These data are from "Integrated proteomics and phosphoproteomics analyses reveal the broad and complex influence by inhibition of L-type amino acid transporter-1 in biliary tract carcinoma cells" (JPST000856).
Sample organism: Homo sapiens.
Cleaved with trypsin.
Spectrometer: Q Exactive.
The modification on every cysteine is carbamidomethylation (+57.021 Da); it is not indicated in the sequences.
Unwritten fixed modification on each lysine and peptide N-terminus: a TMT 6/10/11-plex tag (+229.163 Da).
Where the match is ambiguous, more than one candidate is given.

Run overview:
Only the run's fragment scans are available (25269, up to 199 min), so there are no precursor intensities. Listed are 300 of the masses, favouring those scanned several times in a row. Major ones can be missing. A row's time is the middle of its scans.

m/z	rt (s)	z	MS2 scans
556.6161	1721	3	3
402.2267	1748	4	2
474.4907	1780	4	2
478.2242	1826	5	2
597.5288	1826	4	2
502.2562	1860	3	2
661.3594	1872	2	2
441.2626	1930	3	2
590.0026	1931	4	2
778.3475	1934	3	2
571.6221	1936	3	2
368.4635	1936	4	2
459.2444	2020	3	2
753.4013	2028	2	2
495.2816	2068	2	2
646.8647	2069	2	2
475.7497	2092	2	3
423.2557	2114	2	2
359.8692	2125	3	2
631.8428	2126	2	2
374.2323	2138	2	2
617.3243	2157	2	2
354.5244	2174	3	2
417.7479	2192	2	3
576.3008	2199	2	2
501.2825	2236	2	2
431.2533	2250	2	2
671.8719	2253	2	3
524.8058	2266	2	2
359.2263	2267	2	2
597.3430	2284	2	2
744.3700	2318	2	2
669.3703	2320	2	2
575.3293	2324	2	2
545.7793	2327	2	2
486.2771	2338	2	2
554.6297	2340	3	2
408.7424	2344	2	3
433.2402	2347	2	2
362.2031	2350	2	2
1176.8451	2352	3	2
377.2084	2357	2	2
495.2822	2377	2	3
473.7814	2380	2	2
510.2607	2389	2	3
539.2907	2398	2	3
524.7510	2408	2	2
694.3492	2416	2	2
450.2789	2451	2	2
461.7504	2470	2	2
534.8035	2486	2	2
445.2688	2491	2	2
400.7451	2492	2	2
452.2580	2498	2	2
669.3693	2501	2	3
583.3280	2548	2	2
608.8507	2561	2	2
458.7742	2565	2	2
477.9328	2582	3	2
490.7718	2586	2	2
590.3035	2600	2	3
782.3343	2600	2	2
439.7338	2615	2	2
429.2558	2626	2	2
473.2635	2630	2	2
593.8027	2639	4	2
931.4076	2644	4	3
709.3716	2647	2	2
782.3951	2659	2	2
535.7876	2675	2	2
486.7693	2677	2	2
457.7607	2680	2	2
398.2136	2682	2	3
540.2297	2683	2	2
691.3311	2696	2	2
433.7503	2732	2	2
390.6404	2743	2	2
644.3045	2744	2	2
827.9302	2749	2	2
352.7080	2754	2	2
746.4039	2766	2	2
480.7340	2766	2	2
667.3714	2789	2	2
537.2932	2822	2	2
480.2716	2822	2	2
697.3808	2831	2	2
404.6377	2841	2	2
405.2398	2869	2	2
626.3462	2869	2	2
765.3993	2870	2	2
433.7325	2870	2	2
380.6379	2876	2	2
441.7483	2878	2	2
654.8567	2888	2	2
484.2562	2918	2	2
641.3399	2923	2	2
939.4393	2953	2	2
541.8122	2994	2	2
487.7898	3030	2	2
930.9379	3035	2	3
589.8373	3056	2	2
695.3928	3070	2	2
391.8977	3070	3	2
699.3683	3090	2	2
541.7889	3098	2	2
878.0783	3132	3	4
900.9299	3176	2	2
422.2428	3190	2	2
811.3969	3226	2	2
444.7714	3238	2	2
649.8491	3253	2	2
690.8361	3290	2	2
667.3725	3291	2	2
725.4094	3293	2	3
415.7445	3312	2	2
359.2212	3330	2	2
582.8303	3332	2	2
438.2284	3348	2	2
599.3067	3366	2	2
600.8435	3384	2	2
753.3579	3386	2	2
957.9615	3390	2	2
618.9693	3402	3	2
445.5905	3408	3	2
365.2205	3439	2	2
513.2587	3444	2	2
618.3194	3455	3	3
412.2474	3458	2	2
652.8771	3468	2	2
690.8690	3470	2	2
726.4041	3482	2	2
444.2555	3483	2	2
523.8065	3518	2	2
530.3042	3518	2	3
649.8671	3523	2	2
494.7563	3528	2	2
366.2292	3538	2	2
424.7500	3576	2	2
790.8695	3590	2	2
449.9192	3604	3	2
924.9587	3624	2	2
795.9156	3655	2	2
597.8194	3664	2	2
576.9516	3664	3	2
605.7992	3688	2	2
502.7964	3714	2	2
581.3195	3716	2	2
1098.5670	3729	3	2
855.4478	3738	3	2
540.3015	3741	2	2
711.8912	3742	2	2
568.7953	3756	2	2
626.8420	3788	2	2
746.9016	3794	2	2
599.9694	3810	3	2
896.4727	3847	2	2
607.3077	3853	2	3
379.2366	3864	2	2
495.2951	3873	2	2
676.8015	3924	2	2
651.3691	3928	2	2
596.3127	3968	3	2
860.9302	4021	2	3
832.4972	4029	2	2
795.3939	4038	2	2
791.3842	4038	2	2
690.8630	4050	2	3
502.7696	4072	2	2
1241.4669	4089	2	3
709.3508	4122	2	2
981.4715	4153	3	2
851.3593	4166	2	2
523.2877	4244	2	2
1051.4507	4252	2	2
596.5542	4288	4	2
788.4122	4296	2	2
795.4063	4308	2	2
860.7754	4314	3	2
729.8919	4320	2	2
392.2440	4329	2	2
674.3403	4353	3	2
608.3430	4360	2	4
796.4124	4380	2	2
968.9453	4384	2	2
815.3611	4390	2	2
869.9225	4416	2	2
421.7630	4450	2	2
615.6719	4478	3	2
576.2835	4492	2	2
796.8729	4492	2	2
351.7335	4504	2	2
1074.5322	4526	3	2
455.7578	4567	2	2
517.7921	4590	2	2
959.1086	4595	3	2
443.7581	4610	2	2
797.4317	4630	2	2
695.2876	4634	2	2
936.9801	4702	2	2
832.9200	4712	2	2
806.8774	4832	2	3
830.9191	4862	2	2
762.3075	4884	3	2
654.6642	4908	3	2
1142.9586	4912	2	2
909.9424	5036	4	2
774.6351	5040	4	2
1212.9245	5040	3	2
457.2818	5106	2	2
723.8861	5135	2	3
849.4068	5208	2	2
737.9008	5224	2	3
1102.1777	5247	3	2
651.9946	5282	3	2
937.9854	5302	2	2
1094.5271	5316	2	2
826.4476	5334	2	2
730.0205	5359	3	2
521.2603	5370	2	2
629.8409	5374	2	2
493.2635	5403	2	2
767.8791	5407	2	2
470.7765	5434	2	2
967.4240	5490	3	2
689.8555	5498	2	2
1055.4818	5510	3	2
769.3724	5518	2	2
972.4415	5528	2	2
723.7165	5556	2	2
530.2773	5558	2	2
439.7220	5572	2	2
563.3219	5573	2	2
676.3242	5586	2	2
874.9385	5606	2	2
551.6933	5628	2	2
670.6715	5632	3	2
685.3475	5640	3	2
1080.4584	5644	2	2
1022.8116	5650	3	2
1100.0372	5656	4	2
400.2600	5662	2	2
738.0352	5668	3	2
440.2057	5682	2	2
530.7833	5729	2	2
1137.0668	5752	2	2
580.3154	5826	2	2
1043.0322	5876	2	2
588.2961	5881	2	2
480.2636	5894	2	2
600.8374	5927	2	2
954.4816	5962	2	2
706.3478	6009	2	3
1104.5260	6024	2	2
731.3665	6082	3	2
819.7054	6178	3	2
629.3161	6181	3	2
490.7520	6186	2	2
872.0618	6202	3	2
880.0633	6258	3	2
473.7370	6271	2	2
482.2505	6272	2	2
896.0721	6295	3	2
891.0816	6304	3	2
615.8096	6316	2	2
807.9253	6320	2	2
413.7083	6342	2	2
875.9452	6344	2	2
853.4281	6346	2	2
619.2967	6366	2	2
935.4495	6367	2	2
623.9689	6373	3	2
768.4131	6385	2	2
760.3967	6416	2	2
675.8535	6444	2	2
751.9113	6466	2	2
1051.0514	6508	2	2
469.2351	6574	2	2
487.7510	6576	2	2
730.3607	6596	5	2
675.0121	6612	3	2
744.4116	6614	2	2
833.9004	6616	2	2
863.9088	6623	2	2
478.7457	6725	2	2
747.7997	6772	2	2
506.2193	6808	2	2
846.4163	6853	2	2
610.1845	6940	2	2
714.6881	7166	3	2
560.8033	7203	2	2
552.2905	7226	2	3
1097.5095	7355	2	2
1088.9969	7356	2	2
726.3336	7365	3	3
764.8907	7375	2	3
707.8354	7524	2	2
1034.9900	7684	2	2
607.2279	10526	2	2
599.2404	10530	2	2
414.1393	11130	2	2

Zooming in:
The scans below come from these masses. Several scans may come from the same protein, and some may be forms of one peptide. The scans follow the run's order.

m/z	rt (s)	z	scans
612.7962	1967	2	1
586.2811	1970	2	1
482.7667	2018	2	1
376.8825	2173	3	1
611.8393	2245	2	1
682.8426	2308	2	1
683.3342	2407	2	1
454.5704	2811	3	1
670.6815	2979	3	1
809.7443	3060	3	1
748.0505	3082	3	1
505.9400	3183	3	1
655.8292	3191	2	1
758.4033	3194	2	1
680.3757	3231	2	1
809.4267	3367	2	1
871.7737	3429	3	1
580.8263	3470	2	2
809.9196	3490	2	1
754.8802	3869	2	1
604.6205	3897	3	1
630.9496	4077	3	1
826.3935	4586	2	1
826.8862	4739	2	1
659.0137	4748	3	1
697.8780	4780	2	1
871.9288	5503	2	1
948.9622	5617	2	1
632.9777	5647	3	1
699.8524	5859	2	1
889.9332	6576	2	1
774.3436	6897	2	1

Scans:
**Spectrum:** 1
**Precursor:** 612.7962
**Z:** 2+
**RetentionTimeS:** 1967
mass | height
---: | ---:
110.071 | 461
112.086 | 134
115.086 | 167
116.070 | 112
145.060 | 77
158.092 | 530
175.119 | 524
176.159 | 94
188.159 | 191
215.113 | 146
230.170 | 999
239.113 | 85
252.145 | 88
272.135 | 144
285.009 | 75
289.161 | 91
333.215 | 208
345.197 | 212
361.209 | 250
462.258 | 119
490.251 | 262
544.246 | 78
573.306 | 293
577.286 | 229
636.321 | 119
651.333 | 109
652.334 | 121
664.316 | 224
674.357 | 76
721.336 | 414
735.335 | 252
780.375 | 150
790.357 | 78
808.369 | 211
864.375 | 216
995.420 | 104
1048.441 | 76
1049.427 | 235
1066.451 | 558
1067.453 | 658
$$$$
Candidate peptides:
  MESSGSQGGR - 99%
Protein: TATA-binding protein-associated factor 2N (TAF15, Q92804)
Annotated peaks: 112.086 = imm R-NH3 | 145.060 = int(SG) | 158.092 = y1-NH3 | 175.119 = y1 | 215.113 = y2-NH3 | 230.170 = intact tag | 272.135 = y3-NH3 | 289.161 = y3 | 333.215 = a1 | 361.209 = b1 | 462.258 = a2 | 490.251 = b2 | 544.246 = y6-NH3 | 577.286 = b3 | 636.321 = a4 | 664.316 = b4 | 721.336 = b5 | 735.335 = y8 | 780.375 = a6 | 790.357 = b6-H2O | 808.369 = b6 | 864.375 = y9

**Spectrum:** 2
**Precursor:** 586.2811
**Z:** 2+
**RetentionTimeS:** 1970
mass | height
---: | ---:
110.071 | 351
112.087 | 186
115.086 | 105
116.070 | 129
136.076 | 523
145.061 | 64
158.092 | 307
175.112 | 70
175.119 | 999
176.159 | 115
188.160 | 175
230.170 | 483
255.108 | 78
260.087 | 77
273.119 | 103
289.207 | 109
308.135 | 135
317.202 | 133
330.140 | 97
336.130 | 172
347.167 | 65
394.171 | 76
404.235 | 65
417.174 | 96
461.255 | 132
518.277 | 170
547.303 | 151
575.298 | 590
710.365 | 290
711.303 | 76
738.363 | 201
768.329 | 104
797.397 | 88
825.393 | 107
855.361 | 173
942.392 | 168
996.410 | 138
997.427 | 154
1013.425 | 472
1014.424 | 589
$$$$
Candidate peptides:
  SSGGGYSGDR - 99%
Protein: TATA-binding protein-associated factor 2N (TAF15, Q92804)
Annotated peaks: 112.087 = imm R-NH3 | 136.076 = imm Y | 145.061 = int(SG) | 158.092 = y1-NH3 | 175.119 = y1 | 230.170 = intact tag | 260.087 = int(SGD) | 273.119 = y2-NH3 | 289.207 = a1 | 317.202 = b1 | 330.140 = y3-NH3 | 347.167 = y3 | 404.235 = b2 | 417.174 = y4-NH3 | 461.255 = b3 | 518.277 = b4 | 547.303 = a5 | 575.298 = b5 | 710.365 = a6 | 711.303 = y7 | 738.363 = b6 | 768.329 = y8 | 797.397 = a7 | 825.393 = b7 | 855.361 = y9

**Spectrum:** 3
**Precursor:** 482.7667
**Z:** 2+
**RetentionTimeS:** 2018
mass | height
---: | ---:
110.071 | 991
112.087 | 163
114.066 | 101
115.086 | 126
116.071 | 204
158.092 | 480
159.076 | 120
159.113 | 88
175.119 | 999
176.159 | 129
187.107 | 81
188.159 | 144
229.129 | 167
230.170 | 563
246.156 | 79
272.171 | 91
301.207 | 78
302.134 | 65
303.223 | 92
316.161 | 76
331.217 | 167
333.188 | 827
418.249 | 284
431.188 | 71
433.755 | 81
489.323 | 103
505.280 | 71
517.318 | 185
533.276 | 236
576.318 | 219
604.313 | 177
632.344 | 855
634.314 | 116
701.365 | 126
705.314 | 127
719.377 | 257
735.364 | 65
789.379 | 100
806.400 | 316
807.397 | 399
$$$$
Candidate peptides:
  TSVDSAR - 99%
Protein: Lon protease homolog 2, peroxisomal (LONP2, Q86WA8)
Annotated peaks: 112.087 = imm R-NH3 | 158.092 = y1-NH3 | 159.076 = int(SA) | 159.113 = int(SV-CO) | 175.119 = y1 | 187.107 = int(SV) | 229.129 = y2-NH3 | 230.170 = intact tag | 246.156 = y2 | 302.134 = int(SVD) | 303.223 = a1 | 316.161 = y3-NH3 | 331.217 = b1 | 333.188 = y3 | 418.249 = b2 | 431.188 = y4-NH3 | 489.323 = a3 | 517.318 = b3 | 632.344 = b4 | 634.314 = y6 | 701.365 = b5-H2O | 719.377 = b5

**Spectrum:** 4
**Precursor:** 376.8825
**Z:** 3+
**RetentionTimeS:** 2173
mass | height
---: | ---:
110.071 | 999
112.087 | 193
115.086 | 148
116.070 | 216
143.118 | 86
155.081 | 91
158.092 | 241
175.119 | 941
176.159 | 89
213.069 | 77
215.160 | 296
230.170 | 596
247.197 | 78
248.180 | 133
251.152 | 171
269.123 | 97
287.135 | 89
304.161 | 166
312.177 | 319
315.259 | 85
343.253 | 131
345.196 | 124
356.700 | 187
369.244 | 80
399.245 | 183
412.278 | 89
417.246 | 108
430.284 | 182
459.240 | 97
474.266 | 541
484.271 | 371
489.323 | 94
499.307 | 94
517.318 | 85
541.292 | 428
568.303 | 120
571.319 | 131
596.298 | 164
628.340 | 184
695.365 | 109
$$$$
Candidate peptides:
  RDGPGLER - 98%
Protein: NAD-dependent protein deacetylase sirtuin-1 (SIRT1, Q96EB6)
Annotated peaks: 112.087 = imm R-NH3 | 155.081 = int(GP) | 158.092 = y1-NH3 | 175.119 = y1 | 230.170 = intact tag | 251.152 = b2++ | 287.135 = y2-NH3 | 304.161 = y2 | 356.700 = b5++ | 417.246 = y3 | 474.266 = y4 | 484.271 = b2-NH3 | 541.292 = b3-NH3 | 571.319 = y5 | 628.340 = y6 | 695.365 = b5-NH3

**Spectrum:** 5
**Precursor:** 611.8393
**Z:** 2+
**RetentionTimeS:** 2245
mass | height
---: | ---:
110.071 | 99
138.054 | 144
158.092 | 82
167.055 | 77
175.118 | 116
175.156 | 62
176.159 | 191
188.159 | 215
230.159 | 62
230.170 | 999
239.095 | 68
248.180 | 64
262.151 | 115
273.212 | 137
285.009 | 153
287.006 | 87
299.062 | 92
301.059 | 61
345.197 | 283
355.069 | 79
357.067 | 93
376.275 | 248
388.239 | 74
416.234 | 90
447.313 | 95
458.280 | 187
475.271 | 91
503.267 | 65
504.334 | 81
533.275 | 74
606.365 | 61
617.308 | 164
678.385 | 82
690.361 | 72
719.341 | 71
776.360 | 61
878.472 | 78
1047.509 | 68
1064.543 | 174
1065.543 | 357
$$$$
Candidate peptides:
  N[+0.9840]ASNTEK - 90%
  DGSQTEK - 5%
The evidence is split between these peptides.
Protein: Nucleosome assembly protein 1-like 4 (NAP1L4, Q99733)
Annotated peaks for the first candidate: 230.170 = intact tag | 345.197 = b1 | 376.275 = y1 | 388.239 = a2 | 416.234 = b2 | 475.271 = a3 | 503.267 = b3 | 606.365 = y3 | 617.308 = b4 | 878.472 = y6

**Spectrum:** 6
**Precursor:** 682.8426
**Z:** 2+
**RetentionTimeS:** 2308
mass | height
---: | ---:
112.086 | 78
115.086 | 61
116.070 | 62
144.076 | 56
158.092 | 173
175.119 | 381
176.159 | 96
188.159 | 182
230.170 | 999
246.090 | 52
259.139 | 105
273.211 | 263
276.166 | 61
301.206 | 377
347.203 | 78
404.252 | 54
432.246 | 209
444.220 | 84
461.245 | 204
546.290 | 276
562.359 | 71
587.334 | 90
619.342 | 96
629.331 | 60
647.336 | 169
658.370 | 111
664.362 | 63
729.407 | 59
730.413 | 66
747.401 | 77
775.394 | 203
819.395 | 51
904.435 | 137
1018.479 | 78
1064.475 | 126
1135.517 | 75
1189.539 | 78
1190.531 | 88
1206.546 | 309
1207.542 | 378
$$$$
Candidate peptides:
  AMNTQENATR - 99%
Protein: ATP-binding cassette sub-family B member 6 (ABCB6, Q9NP58)
Annotated peaks: 112.086 = imm R-NH3 | 158.092 = y1-NH3 | 175.119 = y1 | 230.170 = intact tag | 246.090 = int(MN) | 259.139 = y2-NH3 | 273.211 = a1 | 276.166 = y2 | 301.206 = b1 | 347.203 = y3 | 404.252 = a2 | 432.246 = b2 | 444.220 = y4-NH3 | 461.245 = y4 | 546.290 = b3 | 619.342 = a4 | 629.331 = b4-H2O | 647.336 = b4 | 747.401 = a5 | 775.394 = b5 | 819.395 = y7 | 904.435 = b6 | 1018.479 = b7 | 1064.475 = y9

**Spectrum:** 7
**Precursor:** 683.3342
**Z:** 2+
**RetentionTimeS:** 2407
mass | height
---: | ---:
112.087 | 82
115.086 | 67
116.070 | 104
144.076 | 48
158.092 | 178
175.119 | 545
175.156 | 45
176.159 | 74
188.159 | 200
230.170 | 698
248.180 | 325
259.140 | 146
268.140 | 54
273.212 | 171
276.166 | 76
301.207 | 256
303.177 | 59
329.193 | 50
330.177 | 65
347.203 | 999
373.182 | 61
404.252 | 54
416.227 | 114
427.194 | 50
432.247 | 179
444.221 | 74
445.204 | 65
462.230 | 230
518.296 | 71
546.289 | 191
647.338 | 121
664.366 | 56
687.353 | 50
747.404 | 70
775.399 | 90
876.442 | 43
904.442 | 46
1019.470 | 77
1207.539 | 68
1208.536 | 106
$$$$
Compared with scan 6, the neutral mass is about 0.98 Da heavier. Recurring here: scan 6's b2, b3, b4, b5, b6, y1, y2 and y3. Shifted by that mass: scan 6's b7 to 1019.470, y4 to 462.230.
Candidate peptides:
  AMNTQEN[+0.9840]ATR - 99%
Protein: ATP-binding cassette sub-family B member 6 (ABCB6, Q9NP58)
Annotated peaks: 112.087 = imm R-NH3 | 158.092 = y1-NH3 | 175.119 = y1 | 230.170 = intact tag | 259.140 = y2-NH3 | 273.212 = a1 | 276.166 = y2 | 301.207 = b1 | 329.193 = y3-H2O | 330.177 = y3-NH3 | 347.203 = y3 | 404.252 = a2 | 432.247 = b2 | 444.221 = y4-H2O | 445.204 = y4-NH3 | 462.230 = y4 | 518.296 = a3 | 546.289 = b3 | 647.338 = b4 | 747.404 = a5 | 775.399 = b5 | 876.442 = a6 | 904.442 = b6 | 1019.470 = b7

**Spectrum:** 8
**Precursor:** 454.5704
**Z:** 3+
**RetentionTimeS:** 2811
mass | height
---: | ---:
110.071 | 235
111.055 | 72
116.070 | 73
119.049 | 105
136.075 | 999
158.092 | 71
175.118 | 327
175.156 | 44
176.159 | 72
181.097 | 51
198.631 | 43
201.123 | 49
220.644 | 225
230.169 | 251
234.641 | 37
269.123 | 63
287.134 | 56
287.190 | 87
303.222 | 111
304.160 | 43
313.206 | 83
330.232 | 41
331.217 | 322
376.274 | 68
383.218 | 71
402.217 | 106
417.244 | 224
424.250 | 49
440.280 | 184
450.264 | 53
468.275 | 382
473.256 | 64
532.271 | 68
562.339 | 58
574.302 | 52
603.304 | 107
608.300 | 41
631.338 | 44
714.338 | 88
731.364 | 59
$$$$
Candidate peptides:
  THYQADIER - 99%
Protein: Fatty acid CoA ligase Acsl3 (ACSL3, O95573)
Annotated peaks: 110.071 = imm H | 136.075 = imm Y | 158.092 = y1-NH3 | 175.118 = y1 | 230.169 = intact tag | 234.641 = b2++ | 287.134 = y2-NH3 | 303.222 = a1 | 304.160 = y2 | 331.217 = b1 | 417.244 = y3 | 440.280 = a2 | 450.264 = b2-H2O | 468.275 = b2 | 532.271 = y4 | 603.304 = y5 | 631.338 = b3 | 714.338 = y6-NH3 | 731.364 = y6

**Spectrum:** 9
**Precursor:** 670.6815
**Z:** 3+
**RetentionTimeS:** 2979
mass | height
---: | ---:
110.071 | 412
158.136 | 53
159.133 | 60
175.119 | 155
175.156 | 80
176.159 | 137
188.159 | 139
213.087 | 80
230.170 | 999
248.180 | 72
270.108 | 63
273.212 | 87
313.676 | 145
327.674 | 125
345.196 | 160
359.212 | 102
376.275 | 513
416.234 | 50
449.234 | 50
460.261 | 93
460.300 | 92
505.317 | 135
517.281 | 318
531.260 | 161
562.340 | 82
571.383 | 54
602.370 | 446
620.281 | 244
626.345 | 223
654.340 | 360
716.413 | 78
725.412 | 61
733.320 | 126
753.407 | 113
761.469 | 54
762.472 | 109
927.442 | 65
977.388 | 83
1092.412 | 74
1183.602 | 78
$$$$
Candidate peptides:
  ETGHVSGPDGQNPEK - 99%
Protein: Fanconi anemia group I protein (FANCI, Q9NVI1)
Annotated peaks: 110.071 = imm H | 213.087 = int(PD) | 230.170 = intact tag | 270.108 = int(GPD) | 327.674 = b4++ | 359.212 = b1 | 376.275 = y1 | 449.234 = b7++ | 460.261 = b2 | 505.317 = y2 | 517.281 = b3 | 602.370 = y3 | 626.345 = a4 | 654.340 = b4 | 716.413 = y4 | 725.412 = a5 | 753.407 = b5

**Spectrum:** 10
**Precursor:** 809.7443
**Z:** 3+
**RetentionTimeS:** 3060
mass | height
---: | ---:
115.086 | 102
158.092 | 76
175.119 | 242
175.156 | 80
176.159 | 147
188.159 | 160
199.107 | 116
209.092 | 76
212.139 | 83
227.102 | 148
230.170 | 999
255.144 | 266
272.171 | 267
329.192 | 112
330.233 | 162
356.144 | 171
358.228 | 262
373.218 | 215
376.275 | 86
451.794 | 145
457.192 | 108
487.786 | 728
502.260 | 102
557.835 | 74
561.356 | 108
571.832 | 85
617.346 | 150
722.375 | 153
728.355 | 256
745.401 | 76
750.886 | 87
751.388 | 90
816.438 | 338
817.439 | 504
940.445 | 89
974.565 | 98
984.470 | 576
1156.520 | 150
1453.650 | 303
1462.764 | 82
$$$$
Candidate peptides:
  QGSKDPAEGDGAQPEETPR - 99%
Protein: Neutral alpha-glucosidase AB (GANAB, Q14697)
Annotated peaks: 158.092 = y1-NH3 | 175.119 = y1 | 199.107 = int(TP) | 209.092 = int(PE-H2O) | 227.102 = int(PE) | 230.170 = intact tag | 255.144 = y2-NH3 | 272.171 = y2 | 330.233 = a1 | 356.144 = int(PEE) | 358.228 = b1 | 373.218 = y3 | 457.192 = int(PEET) | 487.786 = b5++ | 502.260 = y4 | 571.832 = b7++ | 617.346 = int(GSKD) | 722.375 = b10++ | 728.355 = y6 | 750.886 = b11++ | 751.388 = b11++ isotope | 974.565 = b5 | 984.470 = y9 | 1156.520 = y11 | 1453.650 = y14

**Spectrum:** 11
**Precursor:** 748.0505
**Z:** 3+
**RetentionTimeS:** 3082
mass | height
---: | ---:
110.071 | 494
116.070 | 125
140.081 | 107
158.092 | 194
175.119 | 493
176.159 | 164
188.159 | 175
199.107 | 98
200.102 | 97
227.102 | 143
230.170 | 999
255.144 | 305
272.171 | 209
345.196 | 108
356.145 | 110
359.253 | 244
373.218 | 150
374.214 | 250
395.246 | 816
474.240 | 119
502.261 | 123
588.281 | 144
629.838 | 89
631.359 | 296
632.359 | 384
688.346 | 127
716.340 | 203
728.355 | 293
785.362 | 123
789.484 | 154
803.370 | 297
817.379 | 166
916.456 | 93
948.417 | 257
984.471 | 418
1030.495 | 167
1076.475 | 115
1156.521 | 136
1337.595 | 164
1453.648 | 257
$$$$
Relative to scan 10, the neutral mass is about 185.08 Da lighter. The peaks in common include that scan's y1, y2, y3, y4, y6, y9, y11 and y14. Moved by the same mass, divided by the ion's charge: that scan's b5 to 789.484 (b3 here), b5++ to 395.246 (b3++ here), b10++ to 629.838 (b8++ here).
Candidate peptides:
  SKDPAEGDGAQPEETPR - 99%
Protein: Neutral alpha-glucosidase AB (GANAB, Q14697)
Annotated peaks: 158.092 = y1-NH3 | 175.119 = y1 | 230.170 = intact tag | 255.144 = y2-NH3 | 272.171 = y2 | 356.145 = int(PEE) | 373.218 = y3 | 395.246 = b3++ | 502.261 = y4 | 629.838 = b8++ | 728.355 = y6 | 789.484 = b3 | 984.471 = y9 | 1156.521 = y11 | 1453.648 = y14

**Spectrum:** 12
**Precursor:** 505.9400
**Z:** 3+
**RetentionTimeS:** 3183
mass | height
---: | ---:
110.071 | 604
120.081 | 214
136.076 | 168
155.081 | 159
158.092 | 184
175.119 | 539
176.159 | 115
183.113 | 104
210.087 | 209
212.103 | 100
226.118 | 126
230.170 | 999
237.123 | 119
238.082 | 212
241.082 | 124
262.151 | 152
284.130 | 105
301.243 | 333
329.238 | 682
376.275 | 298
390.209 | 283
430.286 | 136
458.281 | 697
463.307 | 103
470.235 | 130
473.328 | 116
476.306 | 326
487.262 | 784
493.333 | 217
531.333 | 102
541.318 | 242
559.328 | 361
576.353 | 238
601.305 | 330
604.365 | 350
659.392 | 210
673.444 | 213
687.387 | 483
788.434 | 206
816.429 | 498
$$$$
Candidate peptides:
  VETQEVNPGASR - 90%
Protein: Uncharacterized protein KIAA1671 (KIAA1671, Q9BY89)
Annotated peaks: 155.081 = int(PG) | 158.092 = y1-NH3 | 175.119 = y1 | 212.103 = int(NP) | 226.118 = int(PGA) | 230.170 = intact tag | 262.151 = y2 | 301.243 = a1 | 329.238 = b1 | 390.209 = y4 | 430.286 = a2 | 458.281 = b2 | 470.235 = y5-NH3 | 487.262 = y5 | 531.333 = a3 | 541.318 = b3-H2O | 559.328 = b3 | 601.305 = y6 | 659.392 = a4 | 687.387 = b4 | 788.434 = a5 | 816.429 = b5

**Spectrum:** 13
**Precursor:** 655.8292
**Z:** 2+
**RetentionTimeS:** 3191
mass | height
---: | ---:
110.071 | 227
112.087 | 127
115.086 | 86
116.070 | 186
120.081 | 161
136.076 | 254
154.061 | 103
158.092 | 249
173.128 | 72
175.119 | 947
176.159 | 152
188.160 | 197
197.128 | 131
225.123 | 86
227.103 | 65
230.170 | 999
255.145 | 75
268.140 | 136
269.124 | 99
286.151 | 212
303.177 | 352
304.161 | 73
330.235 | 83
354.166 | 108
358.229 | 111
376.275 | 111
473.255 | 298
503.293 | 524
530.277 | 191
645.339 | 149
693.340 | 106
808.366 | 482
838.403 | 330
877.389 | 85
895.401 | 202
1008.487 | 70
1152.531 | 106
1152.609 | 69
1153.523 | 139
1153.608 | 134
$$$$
Candidate peptides:
  QDGYDSLQR - 99%
Protein: Cytokine receptor-like factor 3 (CRLF3, Q8IUI8)
Annotated peaks: 112.087 = imm R-NH3 | 136.076 = imm Y | 158.092 = y1-NH3 | 175.119 = y1 | 230.170 = intact tag | 286.151 = y2-NH3 | 303.177 = y2 | 330.235 = a1 | 358.229 = b1 | 473.255 = b2 | 503.293 = y4 | 530.277 = b3 | 693.340 = b4 | 808.366 = b5 | 838.403 = y7 | 877.389 = b6-H2O | 895.401 = b6 | 1008.487 = b7

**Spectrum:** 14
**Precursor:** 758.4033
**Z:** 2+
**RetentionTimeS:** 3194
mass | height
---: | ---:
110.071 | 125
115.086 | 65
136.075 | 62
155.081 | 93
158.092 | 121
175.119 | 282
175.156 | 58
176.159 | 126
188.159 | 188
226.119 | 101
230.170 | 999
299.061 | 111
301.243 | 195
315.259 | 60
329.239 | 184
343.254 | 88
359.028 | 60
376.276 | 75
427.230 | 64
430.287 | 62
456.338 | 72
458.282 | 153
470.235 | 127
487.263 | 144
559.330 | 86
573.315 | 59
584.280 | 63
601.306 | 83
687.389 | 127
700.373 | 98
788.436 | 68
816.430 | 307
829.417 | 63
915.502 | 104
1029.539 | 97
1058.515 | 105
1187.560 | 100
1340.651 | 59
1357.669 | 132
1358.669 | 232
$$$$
Same neutral mass as scan 12, at another charge and at about the same time. Shared peaks include that scan's b1, b2, b3, b4, b5, y1, y5 and y6.
Candidate peptides:
  VETQEVNPGASR - 99%
Protein: Uncharacterized protein KIAA1671 (KIAA1671, Q9BY89)
Annotated peaks: 155.081 = int(PG) | 158.092 = y1-NH3 | 175.119 = y1 | 226.119 = int(PGA) | 230.170 = intact tag | 301.243 = a1 | 329.239 = b1 | 430.287 = a2 | 458.282 = b2 | 470.235 = y5-NH3 | 487.263 = y5 | 559.330 = b3 | 584.280 = y6-NH3 | 601.306 = y6 | 687.389 = b4 | 700.373 = y7 | 788.436 = a5 | 816.430 = b5 | 829.417 = y8 | 915.502 = b6 | 1029.539 = b7 | 1058.515 = y10 | 1187.560 = y11

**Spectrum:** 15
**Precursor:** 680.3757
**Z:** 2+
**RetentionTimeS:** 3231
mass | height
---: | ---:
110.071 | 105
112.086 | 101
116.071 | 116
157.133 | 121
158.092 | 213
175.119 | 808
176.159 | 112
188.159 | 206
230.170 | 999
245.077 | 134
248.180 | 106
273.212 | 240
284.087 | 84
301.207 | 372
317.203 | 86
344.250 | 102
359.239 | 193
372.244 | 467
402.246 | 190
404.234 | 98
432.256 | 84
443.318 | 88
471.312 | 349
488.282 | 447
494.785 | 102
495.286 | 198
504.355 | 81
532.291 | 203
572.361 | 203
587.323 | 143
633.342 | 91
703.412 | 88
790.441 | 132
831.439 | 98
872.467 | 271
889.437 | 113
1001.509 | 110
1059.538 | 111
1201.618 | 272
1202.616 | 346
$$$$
Candidate peptides:
  AAVTGQDEAIR - 99%
Protein: Ankyrin repeat domain-containing protein 16 (ANKRD16, Q6P6B7)
Annotated peaks: 112.086 = imm R-NH3 | 158.092 = y1-NH3 | 175.119 = y1 | 230.170 = intact tag | 245.077 = int(DE) | 273.212 = a1 | 301.207 = b1 | 344.250 = a2 | 359.239 = y3 | 372.244 = b2 | 443.318 = a3 | 471.312 = b3 | 488.282 = y4 | 572.361 = b4 | 872.467 = b7 | 889.437 = y8 | 1001.509 = b8 | 1059.538 = y10

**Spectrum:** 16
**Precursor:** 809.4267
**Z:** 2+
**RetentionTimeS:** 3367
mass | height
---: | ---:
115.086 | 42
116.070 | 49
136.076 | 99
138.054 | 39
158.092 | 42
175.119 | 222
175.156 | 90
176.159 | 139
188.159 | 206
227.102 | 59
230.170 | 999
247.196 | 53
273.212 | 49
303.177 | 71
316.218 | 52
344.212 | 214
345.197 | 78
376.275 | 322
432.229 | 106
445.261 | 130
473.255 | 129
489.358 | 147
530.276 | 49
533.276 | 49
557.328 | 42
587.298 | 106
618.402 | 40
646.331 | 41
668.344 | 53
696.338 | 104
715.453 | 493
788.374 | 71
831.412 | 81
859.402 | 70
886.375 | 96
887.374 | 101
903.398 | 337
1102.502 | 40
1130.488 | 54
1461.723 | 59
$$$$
Candidate peptides:
  NENSNDPELK - 99%
Protein: DnaJ homolog subfamily C member 10 (DNAJC10, Q8IXB1)
Annotated peaks: 227.102 = int(PE) | 230.170 = intact tag | 316.218 = a1 | 344.212 = b1 | 376.275 = y1 | 445.261 = a2 | 473.255 = b2 | 489.358 = y2 | 587.298 = b3 | 618.402 = y3 | 715.453 = y4 | 788.374 = b5 | 886.375 = b6-NH3 | 887.374 = b6-NH3 isotope | 903.398 = b6

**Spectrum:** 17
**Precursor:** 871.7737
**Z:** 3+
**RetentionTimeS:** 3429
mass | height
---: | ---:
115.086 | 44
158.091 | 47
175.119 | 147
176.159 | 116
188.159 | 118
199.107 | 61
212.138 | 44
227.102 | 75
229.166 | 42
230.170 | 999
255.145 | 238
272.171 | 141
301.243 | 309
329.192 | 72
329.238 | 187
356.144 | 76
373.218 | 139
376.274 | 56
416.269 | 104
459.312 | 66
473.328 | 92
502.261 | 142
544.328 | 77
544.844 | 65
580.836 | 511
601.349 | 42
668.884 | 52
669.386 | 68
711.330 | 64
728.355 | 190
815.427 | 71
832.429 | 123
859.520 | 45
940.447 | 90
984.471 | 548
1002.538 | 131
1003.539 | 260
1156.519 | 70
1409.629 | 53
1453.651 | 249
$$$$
Against scan 10, the neutral mass is about 186.09 Da heavier. Recurring here: scan 10's y1, y2, y3, y4, y6, y9, y11 and y14. Shifted by that mass, divided by the ion's charge: that scan's b1 to 544.328 (b3 here), b5++ to 580.836 (b7++ here), b10++ to 815.427 (b12++ here).
Candidate peptides:
  VSQGSKDPAEGDGAQPEETPR - 99%
Protein: Neutral alpha-glucosidase AB (GANAB, Q14697)
Annotated peaks: 158.091 = y1-NH3 | 175.119 = y1 | 199.107 = int(TP) | 227.102 = int(PE) | 230.170 = intact tag | 255.145 = y2-NH3 | 272.171 = y2 | 301.243 = a1 | 329.238 = b1 | 356.144 = int(PEE) | 373.218 = y3 | 416.269 = b2 | 502.261 = y4 | 544.328 = b3 | 580.836 = b7++ | 601.349 = b4 | 711.330 = y6-NH3 | 728.355 = y6 | 815.427 = b12++ | 984.471 = y9 | 1156.519 = y11 | 1453.651 = y14

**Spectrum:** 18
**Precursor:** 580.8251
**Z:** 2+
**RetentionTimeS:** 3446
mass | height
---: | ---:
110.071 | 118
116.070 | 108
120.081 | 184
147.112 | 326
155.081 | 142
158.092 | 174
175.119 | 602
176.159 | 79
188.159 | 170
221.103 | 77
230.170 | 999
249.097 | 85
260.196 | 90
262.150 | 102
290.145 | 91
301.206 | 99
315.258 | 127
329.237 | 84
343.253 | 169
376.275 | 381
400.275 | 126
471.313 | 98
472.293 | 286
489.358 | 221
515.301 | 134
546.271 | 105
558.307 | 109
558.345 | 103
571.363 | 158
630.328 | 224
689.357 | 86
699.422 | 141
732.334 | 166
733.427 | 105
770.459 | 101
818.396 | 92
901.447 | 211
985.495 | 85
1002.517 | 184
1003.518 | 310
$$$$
Candidate peptides:
  LEVQATDR - 99%
Protein: DNA topoisomerase 1 (TOP1, P11387)
Annotated peaks: 158.092 = y1-NH3 | 175.119 = y1 | 230.170 = intact tag | 290.145 = y2 | 315.258 = a1 | 343.253 = b1 | 472.293 = b2 | 571.363 = b3 | 689.357 = y6 | 699.422 = b4 | 770.459 = b5 | 818.396 = y7

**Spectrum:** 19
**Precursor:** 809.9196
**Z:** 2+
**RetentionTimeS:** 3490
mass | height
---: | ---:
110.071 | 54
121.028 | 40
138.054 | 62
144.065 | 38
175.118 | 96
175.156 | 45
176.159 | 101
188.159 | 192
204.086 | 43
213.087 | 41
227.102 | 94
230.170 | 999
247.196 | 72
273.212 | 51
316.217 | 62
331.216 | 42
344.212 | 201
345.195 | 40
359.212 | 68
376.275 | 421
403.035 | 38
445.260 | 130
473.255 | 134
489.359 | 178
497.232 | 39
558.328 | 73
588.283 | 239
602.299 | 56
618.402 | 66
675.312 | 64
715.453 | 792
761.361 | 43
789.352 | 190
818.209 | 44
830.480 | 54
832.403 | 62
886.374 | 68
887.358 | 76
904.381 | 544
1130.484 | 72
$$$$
Compared with scan 16, this peptide measures about 0.99 Da heavier. Shared peaks include that scan's b1, b2, y1, y2, y3 and y4. Moved by the same mass: scan 16's b3 to 588.283, b5 to 789.352, b6 to 904.381.
Candidate peptides:
  NEN[+0.9840]SNDPELK - 98%
Protein: DnaJ homolog subfamily C member 10 (DNAJC10, Q8IXB1)
Annotated peaks: 213.087 = int(DP) | 227.102 = int(PE) | 230.170 = intact tag | 316.217 = a1 | 344.212 = b1 | 376.275 = y1 | 445.260 = a2 | 473.255 = b2 | 489.359 = y2 | 588.283 = b3 | 618.402 = y3 | 675.312 = b4 | 715.453 = y4 | 761.361 = a5 | 789.352 = b5 | 830.480 = y5 | 886.374 = b6-H2O | 887.358 = b6-NH3 | 904.381 = b6 | 1130.484 = b8

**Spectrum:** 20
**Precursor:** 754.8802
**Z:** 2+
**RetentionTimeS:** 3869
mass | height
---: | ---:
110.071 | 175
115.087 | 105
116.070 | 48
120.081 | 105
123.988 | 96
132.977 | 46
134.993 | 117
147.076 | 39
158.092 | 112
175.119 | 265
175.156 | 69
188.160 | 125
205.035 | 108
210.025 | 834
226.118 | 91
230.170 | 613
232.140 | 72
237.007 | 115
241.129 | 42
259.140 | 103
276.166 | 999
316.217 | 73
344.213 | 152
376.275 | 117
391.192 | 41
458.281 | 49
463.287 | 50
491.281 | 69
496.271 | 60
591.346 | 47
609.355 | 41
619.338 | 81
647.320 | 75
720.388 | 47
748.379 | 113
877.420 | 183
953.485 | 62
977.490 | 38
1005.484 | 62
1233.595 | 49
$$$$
Candidate peptides:
  NFQEEQIN[+0.9840]TR - 99%
Protein: DnaJ homolog subfamily C member 10 (DNAJC10, Q8IXB1)
Annotated peaks: 120.081 = imm F | 158.092 = y1-NH3 | 175.119 = y1 | 230.170 = intact tag | 259.140 = y2-NH3 | 276.166 = y2 | 316.217 = a1 | 344.213 = b1 | 391.192 = y3 | 463.287 = a2 | 491.281 = b2 | 591.346 = a3 | 619.338 = b3 | 720.388 = a4 | 748.379 = b4 | 877.420 = b5 | 977.490 = a6 | 1005.484 = b6 | 1233.595 = b8

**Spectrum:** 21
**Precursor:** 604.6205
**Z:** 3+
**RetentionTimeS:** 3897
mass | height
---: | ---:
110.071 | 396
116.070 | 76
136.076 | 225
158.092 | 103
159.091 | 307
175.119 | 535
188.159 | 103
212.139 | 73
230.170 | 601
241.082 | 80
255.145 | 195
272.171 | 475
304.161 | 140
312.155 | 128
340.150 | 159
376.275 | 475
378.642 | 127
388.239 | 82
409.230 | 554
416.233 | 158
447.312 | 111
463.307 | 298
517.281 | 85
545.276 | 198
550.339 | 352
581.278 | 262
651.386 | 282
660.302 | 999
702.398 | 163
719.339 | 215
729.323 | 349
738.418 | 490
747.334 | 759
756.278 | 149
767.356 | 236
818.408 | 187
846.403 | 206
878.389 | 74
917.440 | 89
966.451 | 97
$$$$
Candidate peptides:
  GEEDSVAQWGDHPR - 99%
Protein: Uncharacterized protein KIAA1671 (KIAA1671, Q9BY89)
Annotated peaks: 110.071 = imm H | 158.092 = y1-NH3 | 159.091 = imm W | 175.119 = y1 | 230.170 = intact tag | 255.145 = y2-NH3 | 272.171 = y2 | 388.239 = a2 | 409.230 = y3 | 416.233 = b2 | 517.281 = a3 | 545.276 = b3 | 581.278 = y5 | 660.302 = b4 | 719.339 = a5 | 729.323 = b5-H2O | 747.334 = b5 | 767.356 = y6 | 818.408 = a6 | 846.403 = b6 | 878.389 = y7-NH3 | 917.440 = b7 | 966.451 = y8

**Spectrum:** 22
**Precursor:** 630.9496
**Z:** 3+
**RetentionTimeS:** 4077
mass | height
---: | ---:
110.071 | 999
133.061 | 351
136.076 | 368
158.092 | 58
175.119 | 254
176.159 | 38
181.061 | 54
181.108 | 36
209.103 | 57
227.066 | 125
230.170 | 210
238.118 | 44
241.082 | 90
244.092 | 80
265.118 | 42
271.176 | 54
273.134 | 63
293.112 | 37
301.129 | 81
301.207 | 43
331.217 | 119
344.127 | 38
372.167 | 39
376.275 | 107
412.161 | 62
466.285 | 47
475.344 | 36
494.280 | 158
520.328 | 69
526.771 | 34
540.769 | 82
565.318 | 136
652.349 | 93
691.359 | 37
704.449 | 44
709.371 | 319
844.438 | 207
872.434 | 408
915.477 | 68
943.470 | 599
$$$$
Candidate peptides:
  TYASGYAHYEEQEN - 99%
Protein: Zinc finger protein 330 (ZNF330, Q9Y3S2)
Annotated peaks: 110.071 = imm H | 133.061 = y1 | 136.076 = imm Y | 181.108 = int(AH-CO) | 209.103 = int(AH) | 230.170 = intact tag | 244.092 = y2-H2O | 265.118 = int(YE-CO) | 273.134 = int(HY-CO) | 293.112 = int(YE) | 301.129 = int(HY) | 331.217 = b1 | 372.167 = int(YAH) | 466.285 = a2 | 494.280 = b2 | 540.769 = b8++ | 565.318 = b3 | 652.349 = b4 | 691.359 = b5-H2O | 709.371 = b5 | 844.438 = a6 | 872.434 = b6 | 915.477 = a7 | 943.470 = b7

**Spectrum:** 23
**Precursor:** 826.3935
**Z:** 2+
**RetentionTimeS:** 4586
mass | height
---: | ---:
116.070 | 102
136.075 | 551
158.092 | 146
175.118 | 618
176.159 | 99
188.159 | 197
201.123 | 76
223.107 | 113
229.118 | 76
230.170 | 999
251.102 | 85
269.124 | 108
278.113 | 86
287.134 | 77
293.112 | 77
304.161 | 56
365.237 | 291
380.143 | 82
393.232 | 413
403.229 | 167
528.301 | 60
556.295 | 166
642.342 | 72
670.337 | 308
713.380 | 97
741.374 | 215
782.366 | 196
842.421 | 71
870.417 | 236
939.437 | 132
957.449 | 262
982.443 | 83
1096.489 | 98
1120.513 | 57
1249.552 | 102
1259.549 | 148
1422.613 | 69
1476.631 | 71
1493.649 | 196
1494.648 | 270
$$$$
Candidate peptides:
  YYNAESYEVER - 99%
Protein: ATP-binding cassette sub-family B member 6 (ABCB6, Q9NP58)
Annotated peaks: 136.075 = imm Y | 158.092 = y1-NH3 | 175.118 = y1 | 201.123 = int(EV-CO) | 223.107 = int(SY-CO) | 229.118 = int(EV) | 230.170 = intact tag | 251.102 = int(SY) | 278.113 = int(YN) | 287.134 = y2-NH3 | 293.112 = int(YE) | 304.161 = y2 | 365.237 = a1 | 380.143 = int(ESY) | 393.232 = b1 | 403.229 = y3 | 528.301 = a2 | 556.295 = b2 | 642.342 = a3 | 670.337 = b3 | 713.380 = a4 | 741.374 = b4 | 782.366 = y6 | 842.421 = a5 | 870.417 = b5 | 939.437 = b6-H2O | 957.449 = b6 | 982.443 = y8 | 1096.489 = y9 | 1120.513 = b7 | 1249.552 = b8 | 1259.549 = y10

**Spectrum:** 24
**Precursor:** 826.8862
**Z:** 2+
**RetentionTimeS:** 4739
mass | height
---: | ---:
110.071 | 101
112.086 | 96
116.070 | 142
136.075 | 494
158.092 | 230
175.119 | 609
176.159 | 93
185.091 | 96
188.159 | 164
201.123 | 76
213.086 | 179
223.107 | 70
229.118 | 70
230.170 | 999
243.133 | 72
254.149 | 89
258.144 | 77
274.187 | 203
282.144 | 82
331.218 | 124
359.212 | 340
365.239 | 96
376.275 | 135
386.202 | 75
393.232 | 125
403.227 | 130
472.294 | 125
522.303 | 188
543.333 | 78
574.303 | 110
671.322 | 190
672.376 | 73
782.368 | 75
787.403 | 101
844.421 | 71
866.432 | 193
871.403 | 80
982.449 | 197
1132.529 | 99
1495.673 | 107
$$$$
Relative to scan 23, this peptide measures about 0.99 Da heavier. Shared peaks include scan 23's b1, y1, y3, y6 and y8. Shifted by that mass: that scan's b3 to 671.322, b5 to 871.403.
Candidate peptides:
  YYN[+0.9840]AESYEVER - 98%
Protein: ATP-binding cassette sub-family B member 6 (ABCB6, Q9NP58)
Annotated peaks: 112.086 = imm R-NH3 | 136.075 = imm Y | 158.092 = y1-NH3 | 175.119 = y1 | 230.170 = intact tag | 365.239 = a1 | 386.202 = y3-NH3 | 393.232 = b1 | 403.227 = y3 | 671.322 = b3 | 782.368 = y6 | 871.403 = b5 | 982.449 = y8

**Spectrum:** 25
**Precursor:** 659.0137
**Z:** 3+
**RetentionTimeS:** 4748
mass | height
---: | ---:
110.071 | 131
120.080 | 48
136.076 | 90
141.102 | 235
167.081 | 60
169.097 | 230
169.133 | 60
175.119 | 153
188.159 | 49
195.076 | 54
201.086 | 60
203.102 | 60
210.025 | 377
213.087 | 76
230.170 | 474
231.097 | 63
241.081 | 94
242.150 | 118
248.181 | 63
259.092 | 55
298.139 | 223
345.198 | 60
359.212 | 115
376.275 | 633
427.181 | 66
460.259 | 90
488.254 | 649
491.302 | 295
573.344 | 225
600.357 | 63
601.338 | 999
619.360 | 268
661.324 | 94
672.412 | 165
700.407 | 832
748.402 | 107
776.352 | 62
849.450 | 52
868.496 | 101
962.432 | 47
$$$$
Candidate peptides:
  EELVPAEETEQDK - 99%
Protein: Inositol 1,4,5-trisphosphate-gated calcium channel ITPR1 (ITPR1, Q14643)
Annotated peaks: 141.102 = int(PA-CO) | 169.097 = int(PA) | 201.086 = int(AE) | 203.102 = int(ET-CO) | 213.087 = int(ET-H2O) | 230.170 = intact tag | 231.097 = int(ET) | 241.081 = int(EE-H2O) | 259.092 = int(EE) | 298.139 = int(PAE) | 359.212 = b1 | 376.275 = y1 | 427.181 = int(PAEE) | 460.259 = a2 | 488.254 = b2 | 491.302 = y2 | 573.344 = a3 | 601.338 = b3 | 619.360 = y3 | 672.412 = a4 | 700.407 = b4 | 748.402 = y4 | 849.450 = y5 | 868.496 = b6

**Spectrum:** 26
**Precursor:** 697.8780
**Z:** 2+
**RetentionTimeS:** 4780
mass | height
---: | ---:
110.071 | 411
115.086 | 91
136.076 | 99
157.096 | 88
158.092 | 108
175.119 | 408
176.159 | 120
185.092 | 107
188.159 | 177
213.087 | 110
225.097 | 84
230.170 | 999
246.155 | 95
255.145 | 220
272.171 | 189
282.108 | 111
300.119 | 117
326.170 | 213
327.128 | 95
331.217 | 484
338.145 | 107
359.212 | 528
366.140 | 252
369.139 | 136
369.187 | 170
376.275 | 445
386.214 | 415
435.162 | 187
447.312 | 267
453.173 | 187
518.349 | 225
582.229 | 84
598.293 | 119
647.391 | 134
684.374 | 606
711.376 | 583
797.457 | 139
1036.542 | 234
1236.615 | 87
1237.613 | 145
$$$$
Candidate peptides:
  EPLDLPDNPR - 99%
Protein: Charged multivesicular body protein 7 (CHMP7, Q8WUX9)
Annotated peaks: 158.092 = y1-NH3 | 175.119 = y1 | 185.092 = int(PD-CO) | 213.087 = int(PD) | 230.170 = intact tag | 255.145 = y2-NH3 | 272.171 = y2 | 326.170 = int(PLD) | 327.128 = int(PDN) | 331.217 = a1 | 359.212 = b1 | 369.187 = y3-NH3 | 386.214 = y3 | 598.293 = y5 | 684.374 = b4 | 711.376 = y6 | 797.457 = b5 | 1036.542 = y9

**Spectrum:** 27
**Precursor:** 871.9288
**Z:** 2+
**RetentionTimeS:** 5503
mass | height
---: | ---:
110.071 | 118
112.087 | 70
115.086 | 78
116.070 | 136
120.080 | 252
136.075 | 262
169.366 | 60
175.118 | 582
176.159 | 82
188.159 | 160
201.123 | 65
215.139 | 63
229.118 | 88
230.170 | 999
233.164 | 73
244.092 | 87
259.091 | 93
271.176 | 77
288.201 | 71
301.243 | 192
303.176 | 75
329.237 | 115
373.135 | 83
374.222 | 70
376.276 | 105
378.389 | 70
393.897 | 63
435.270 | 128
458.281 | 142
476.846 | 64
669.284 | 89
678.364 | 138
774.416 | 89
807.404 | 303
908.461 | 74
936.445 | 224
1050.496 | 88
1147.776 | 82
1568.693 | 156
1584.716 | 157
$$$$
Candidate peptides:
  VEGYEENEEFLR - 99%
Protein: Multifunctional methyltransferase subunit TRM112-like protein (TRMT112, Q9UI30)
Annotated peaks: 112.087 = imm R-NH3 | 120.080 = imm F | 136.075 = imm Y | 175.118 = y1 | 230.170 = intact tag | 244.092 = int(EN) | 259.091 = int(EE) | 271.176 = y2-NH3 | 288.201 = y2 | 301.243 = a1 | 329.237 = b1 | 373.135 = int(EEN) | 435.270 = y3 | 458.281 = b2 | 678.364 = b4 | 807.404 = b5 | 936.445 = b6 | 1050.496 = b7

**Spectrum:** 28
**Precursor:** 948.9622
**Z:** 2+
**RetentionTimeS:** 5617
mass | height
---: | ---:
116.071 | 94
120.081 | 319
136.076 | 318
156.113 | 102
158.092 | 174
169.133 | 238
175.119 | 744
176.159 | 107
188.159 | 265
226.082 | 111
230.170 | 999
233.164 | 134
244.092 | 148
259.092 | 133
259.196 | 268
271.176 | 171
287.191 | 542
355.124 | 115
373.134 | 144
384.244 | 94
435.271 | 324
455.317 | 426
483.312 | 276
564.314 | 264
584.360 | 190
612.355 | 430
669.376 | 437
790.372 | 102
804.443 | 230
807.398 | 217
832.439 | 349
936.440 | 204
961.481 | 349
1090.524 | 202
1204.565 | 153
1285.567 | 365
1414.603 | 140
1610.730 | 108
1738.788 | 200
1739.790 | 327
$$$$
Against scan 27, the neutral mass is about 154.07 Da heavier. Shared peaks include scan 27's y1 and y3. Shifted by that mass: that scan's b1 to 483.312 (b3 here), b2 to 612.355 (b4 here), b4 to 832.439 (b6 here), b5 to 961.481 (b7 here), b6 to 1090.524 (b8 here).
Candidate peptides:
  GPVEGYEENEEFLR - 99%
Protein: Multifunctional methyltransferase subunit TRM112-like protein (TRMT112, Q9UI30)
Annotated peaks: 120.081 = imm F | 136.076 = imm Y | 158.092 = y1-NH3 | 175.119 = y1 | 226.082 = int(EN-H2O) | 230.170 = intact tag | 244.092 = int(EN) | 259.092 = int(EE) | 259.196 = a1 | 271.176 = y2-NH3 | 287.191 = b1 | 355.124 = int(EEN-H2O) | 373.134 = int(EEN) | 384.244 = b2 | 435.271 = y3 | 455.317 = a3 | 483.312 = b3 | 564.314 = y4 | 584.360 = a4 | 612.355 = b4 | 669.376 = b5 | 790.372 = y6-NH3 | 804.443 = a6 | 807.398 = y6 | 832.439 = b6 | 936.440 = y7 | 961.481 = b7 | 1090.524 = b8 | 1204.565 = b9 | 1285.567 = y10 | 1414.603 = y11 | 1610.730 = y13

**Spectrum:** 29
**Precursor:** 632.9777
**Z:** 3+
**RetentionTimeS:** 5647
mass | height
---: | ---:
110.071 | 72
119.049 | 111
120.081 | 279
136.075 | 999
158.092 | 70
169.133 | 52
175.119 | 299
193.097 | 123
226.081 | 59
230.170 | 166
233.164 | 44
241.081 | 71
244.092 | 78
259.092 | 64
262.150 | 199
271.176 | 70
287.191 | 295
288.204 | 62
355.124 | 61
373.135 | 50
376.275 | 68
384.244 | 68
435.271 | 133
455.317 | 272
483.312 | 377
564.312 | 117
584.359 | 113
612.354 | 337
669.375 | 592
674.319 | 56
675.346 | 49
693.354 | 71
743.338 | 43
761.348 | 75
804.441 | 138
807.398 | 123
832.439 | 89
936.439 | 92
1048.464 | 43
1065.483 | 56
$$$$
Same neutral mass as scan 28, at another charge. Recurring here: scan 28's b4, b5, b6, y1, y3, y4, y6 and y7.
Candidate peptides:
  GPVEGYEENEEFLR - 99%
Protein: Multifunctional methyltransferase subunit TRM112-like protein (TRMT112, Q9UI30)
Annotated peaks: 120.081 = imm F | 136.075 = imm Y | 158.092 = y1-NH3 | 175.119 = y1 | 226.081 = int(EN-H2O) | 230.170 = intact tag | 241.081 = int(EE-H2O) | 244.092 = int(EN) | 259.092 = int(EE) | 271.176 = y2-NH3 | 287.191 = b1 | 288.204 = y2 | 355.124 = int(EEN-H2O) | 373.135 = int(EEN) | 384.244 = b2 | 435.271 = y3 | 455.317 = a3 | 483.312 = b3 | 564.312 = y4 | 584.359 = a4 | 612.354 = b4 | 669.375 = b5 | 675.346 = y5-H2O | 693.354 = y5 | 804.441 = a6 | 807.398 = y6 | 832.439 = b6 | 936.439 = y7 | 1048.464 = y8-NH3 | 1065.483 = y8

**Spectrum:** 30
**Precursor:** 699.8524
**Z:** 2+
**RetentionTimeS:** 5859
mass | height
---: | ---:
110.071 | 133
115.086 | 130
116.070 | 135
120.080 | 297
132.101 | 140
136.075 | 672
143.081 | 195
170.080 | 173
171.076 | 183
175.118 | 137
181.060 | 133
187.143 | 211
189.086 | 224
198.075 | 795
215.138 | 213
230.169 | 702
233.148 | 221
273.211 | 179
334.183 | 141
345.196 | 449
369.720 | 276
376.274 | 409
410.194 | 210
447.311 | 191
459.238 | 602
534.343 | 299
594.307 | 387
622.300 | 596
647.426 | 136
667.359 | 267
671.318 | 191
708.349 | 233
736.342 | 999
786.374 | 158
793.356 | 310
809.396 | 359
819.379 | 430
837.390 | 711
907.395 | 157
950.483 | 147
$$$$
Candidate peptides:
  DNYNTLESTL - 99%
Protein: Protein C1orf43 (C1orf43, Q9BWL3)
Annotated peaks: 132.101 = y1 | 136.075 = imm Y | 171.076 = int(ST-H2O) | 189.086 = int(ST) | 215.138 = y2-H2O | 230.169 = intact tag | 233.148 = y2 | 345.196 = b1 | 459.238 = b2 | 594.307 = a3 | 622.300 = b3 | 708.349 = a4 | 736.342 = b4 | 809.396 = a5 | 819.379 = b5-H2O | 837.390 = b5

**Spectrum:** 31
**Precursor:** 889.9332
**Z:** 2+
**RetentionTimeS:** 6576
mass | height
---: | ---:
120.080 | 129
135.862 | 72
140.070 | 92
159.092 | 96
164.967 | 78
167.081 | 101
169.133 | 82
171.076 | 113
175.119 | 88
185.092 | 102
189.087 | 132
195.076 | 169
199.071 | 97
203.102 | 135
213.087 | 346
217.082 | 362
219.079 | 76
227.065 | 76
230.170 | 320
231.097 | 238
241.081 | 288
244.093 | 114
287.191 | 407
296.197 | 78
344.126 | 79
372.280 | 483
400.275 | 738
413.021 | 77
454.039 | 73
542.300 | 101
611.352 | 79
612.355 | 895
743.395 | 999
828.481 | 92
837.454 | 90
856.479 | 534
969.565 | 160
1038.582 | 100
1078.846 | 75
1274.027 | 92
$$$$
Candidate peptides:
  GIPN[+0.9840]MLLSEEETES - 75%
Protein: Multifunctional methyltransferase subunit TRM112-like protein (TRMT112, Q9UI30), if the peptide is right
Annotated peaks: 185.092 = int(PN[+0.9840]-CO) | 203.102 = int(ET-CO) | 213.087 = int(PN[+0.9840]) | 217.082 = y2-H2O | 230.170 = intact tag | 231.097 = int(ET) | 287.191 = b1 | 344.126 = int(PN[+0.9840]M) | 372.280 = a2 | 400.275 = b2 | 612.355 = b4 | 743.395 = b5 | 828.481 = a6 | 856.479 = b6 | 969.565 = b7 | 1038.582 = b8-H2O

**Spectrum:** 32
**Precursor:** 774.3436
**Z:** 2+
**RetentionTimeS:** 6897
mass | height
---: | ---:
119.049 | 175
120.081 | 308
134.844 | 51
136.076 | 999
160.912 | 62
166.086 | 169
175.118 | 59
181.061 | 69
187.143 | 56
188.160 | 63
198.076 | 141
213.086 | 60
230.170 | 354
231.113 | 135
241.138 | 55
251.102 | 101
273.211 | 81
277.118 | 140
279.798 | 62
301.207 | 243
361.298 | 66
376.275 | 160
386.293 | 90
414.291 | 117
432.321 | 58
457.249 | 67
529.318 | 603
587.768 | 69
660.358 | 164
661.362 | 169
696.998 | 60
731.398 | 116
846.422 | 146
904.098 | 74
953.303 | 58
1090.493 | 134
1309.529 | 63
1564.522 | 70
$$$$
Candidate peptides:
  AIDMADEDYEF - 99%
Protein: DNA topoisomerase 1 (TOP1, P11387)
Annotated peaks: 120.081 = imm F | 136.076 = imm Y | 166.086 = y1 | 230.170 = intact tag | 273.211 = a1 | 277.118 = y2-H2O | 301.207 = b1 | 386.293 = a2 | 414.291 = b2 | 529.318 = b3 | 660.358 = b4 | 731.398 = b5 | 846.422 = b6 | 1090.493 = b8

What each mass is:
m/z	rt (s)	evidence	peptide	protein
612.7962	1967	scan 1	MESSGSQGGR	TAF15
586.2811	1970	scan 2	SSGGGYSGDR	TAF15
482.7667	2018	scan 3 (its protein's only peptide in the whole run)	TSVDSAR	LONP2 (rests on one peptide)
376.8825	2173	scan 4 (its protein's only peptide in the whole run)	RDGPGLER	SIRT1 (rests on one peptide)
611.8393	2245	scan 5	N[+0.9840]ASNTEK	NAP1L4
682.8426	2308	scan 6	AMNTQENATR	ABCB6
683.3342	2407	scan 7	AMNTQEN[+0.9840]ATR	ABCB6
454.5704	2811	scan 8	THYQADIER	ACSL3
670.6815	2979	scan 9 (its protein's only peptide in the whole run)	ETGHVSGPDGQNPEK	FANCI (rests on one peptide)
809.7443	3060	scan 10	QGSKDPAEGDGAQPEETPR	GANAB
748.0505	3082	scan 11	SKDPAEGDGAQPEETPR	GANAB
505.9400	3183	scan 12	VETQEVNPGASR	KIAA1671
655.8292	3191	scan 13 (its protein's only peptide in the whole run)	QDGYDSLQR	CRLF3 (rests on one peptide)
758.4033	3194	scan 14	VETQEVNPGASR	KIAA1671
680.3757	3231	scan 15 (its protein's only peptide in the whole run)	AAVTGQDEAIR	ANKRD16 (rests on one peptide)
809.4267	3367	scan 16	NENSNDPELK	DNAJC10
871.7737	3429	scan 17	VSQGSKDPAEGDGAQPEETPR	GANAB
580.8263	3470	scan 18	LEVQATDR	TOP1
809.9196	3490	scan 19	NEN[+0.9840]SNDPELK	DNAJC10
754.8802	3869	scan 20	NFQEEQIN[+0.9840]TR	DNAJC10
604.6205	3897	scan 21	GEEDSVAQWGDHPR	KIAA1671
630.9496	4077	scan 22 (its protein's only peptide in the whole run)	TYASGYAHYEEQEN	ZNF330 (rests on one peptide)
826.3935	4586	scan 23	YYNAESYEVER	ABCB6
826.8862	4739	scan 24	YYN[+0.9840]AESYEVER	ABCB6
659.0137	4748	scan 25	EELVPAEETEQDK	ITPR1
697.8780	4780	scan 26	EPLDLPDNPR	CHMP7
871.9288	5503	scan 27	VEGYEENEEFLR	TRMT112
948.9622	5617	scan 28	GPVEGYEENEEFLR	TRMT112
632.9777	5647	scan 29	GPVEGYEENEEFLR	TRMT112
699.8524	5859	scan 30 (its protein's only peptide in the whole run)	DNYNTLESTL	C1orf43 (rests on one peptide)
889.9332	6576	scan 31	GIPN[+0.9840]MLLSEEETES (uncertain)	TRMT112, if the peptide is right
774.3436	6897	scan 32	AIDMADEDYEF	TOP1

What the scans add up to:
- Scans 1 and 2: 2 peptides of TATA-binding protein-associated factor 2N (TAF15, Q92804). These scans cover residues 92-101 and 432-441 of its 592 residues.
- Scans 6, 7, 23 and 24: 2 peptides of ATP-binding cassette sub-family B member 6 (ABCB6, Q9NP58). These scans cover residues 441-450 and 465-475 of its 842 residues.
- Scans 10, 11 and 17: 3 peptides of Neutral alpha-glucosidase AB (GANAB, Q14697). These scans cover residues 186-206 of its 944 residues.
- Scans 12, 14 and 21: 2 peptides of Uncharacterized protein KIAA1671 (KIAA1671, Q9BY89). These scans cover residues 997-1008 and 1383-1396 of its 1806 residues.
- Scans 16, 19 and 20: 2 peptides of DnaJ homolog subfamily C member 10 (DNAJC10, Q8IXB1). These scans cover residues 376-385 and 757-766 of its 793 residues.
- Scans 18 and 32: 2 peptides of DNA topoisomerase 1 (TOP1, P11387). These scans cover residues 701-708 and 755-765 of its 765 residues.
- Scans 27, 28 and 29: 2 peptides of Multifunctional methyltransferase subunit TRM112-like protein (TRMT112, Q9UI30). These scans cover residues 69-82 of its 125 residues. Scan 31 may belong here too.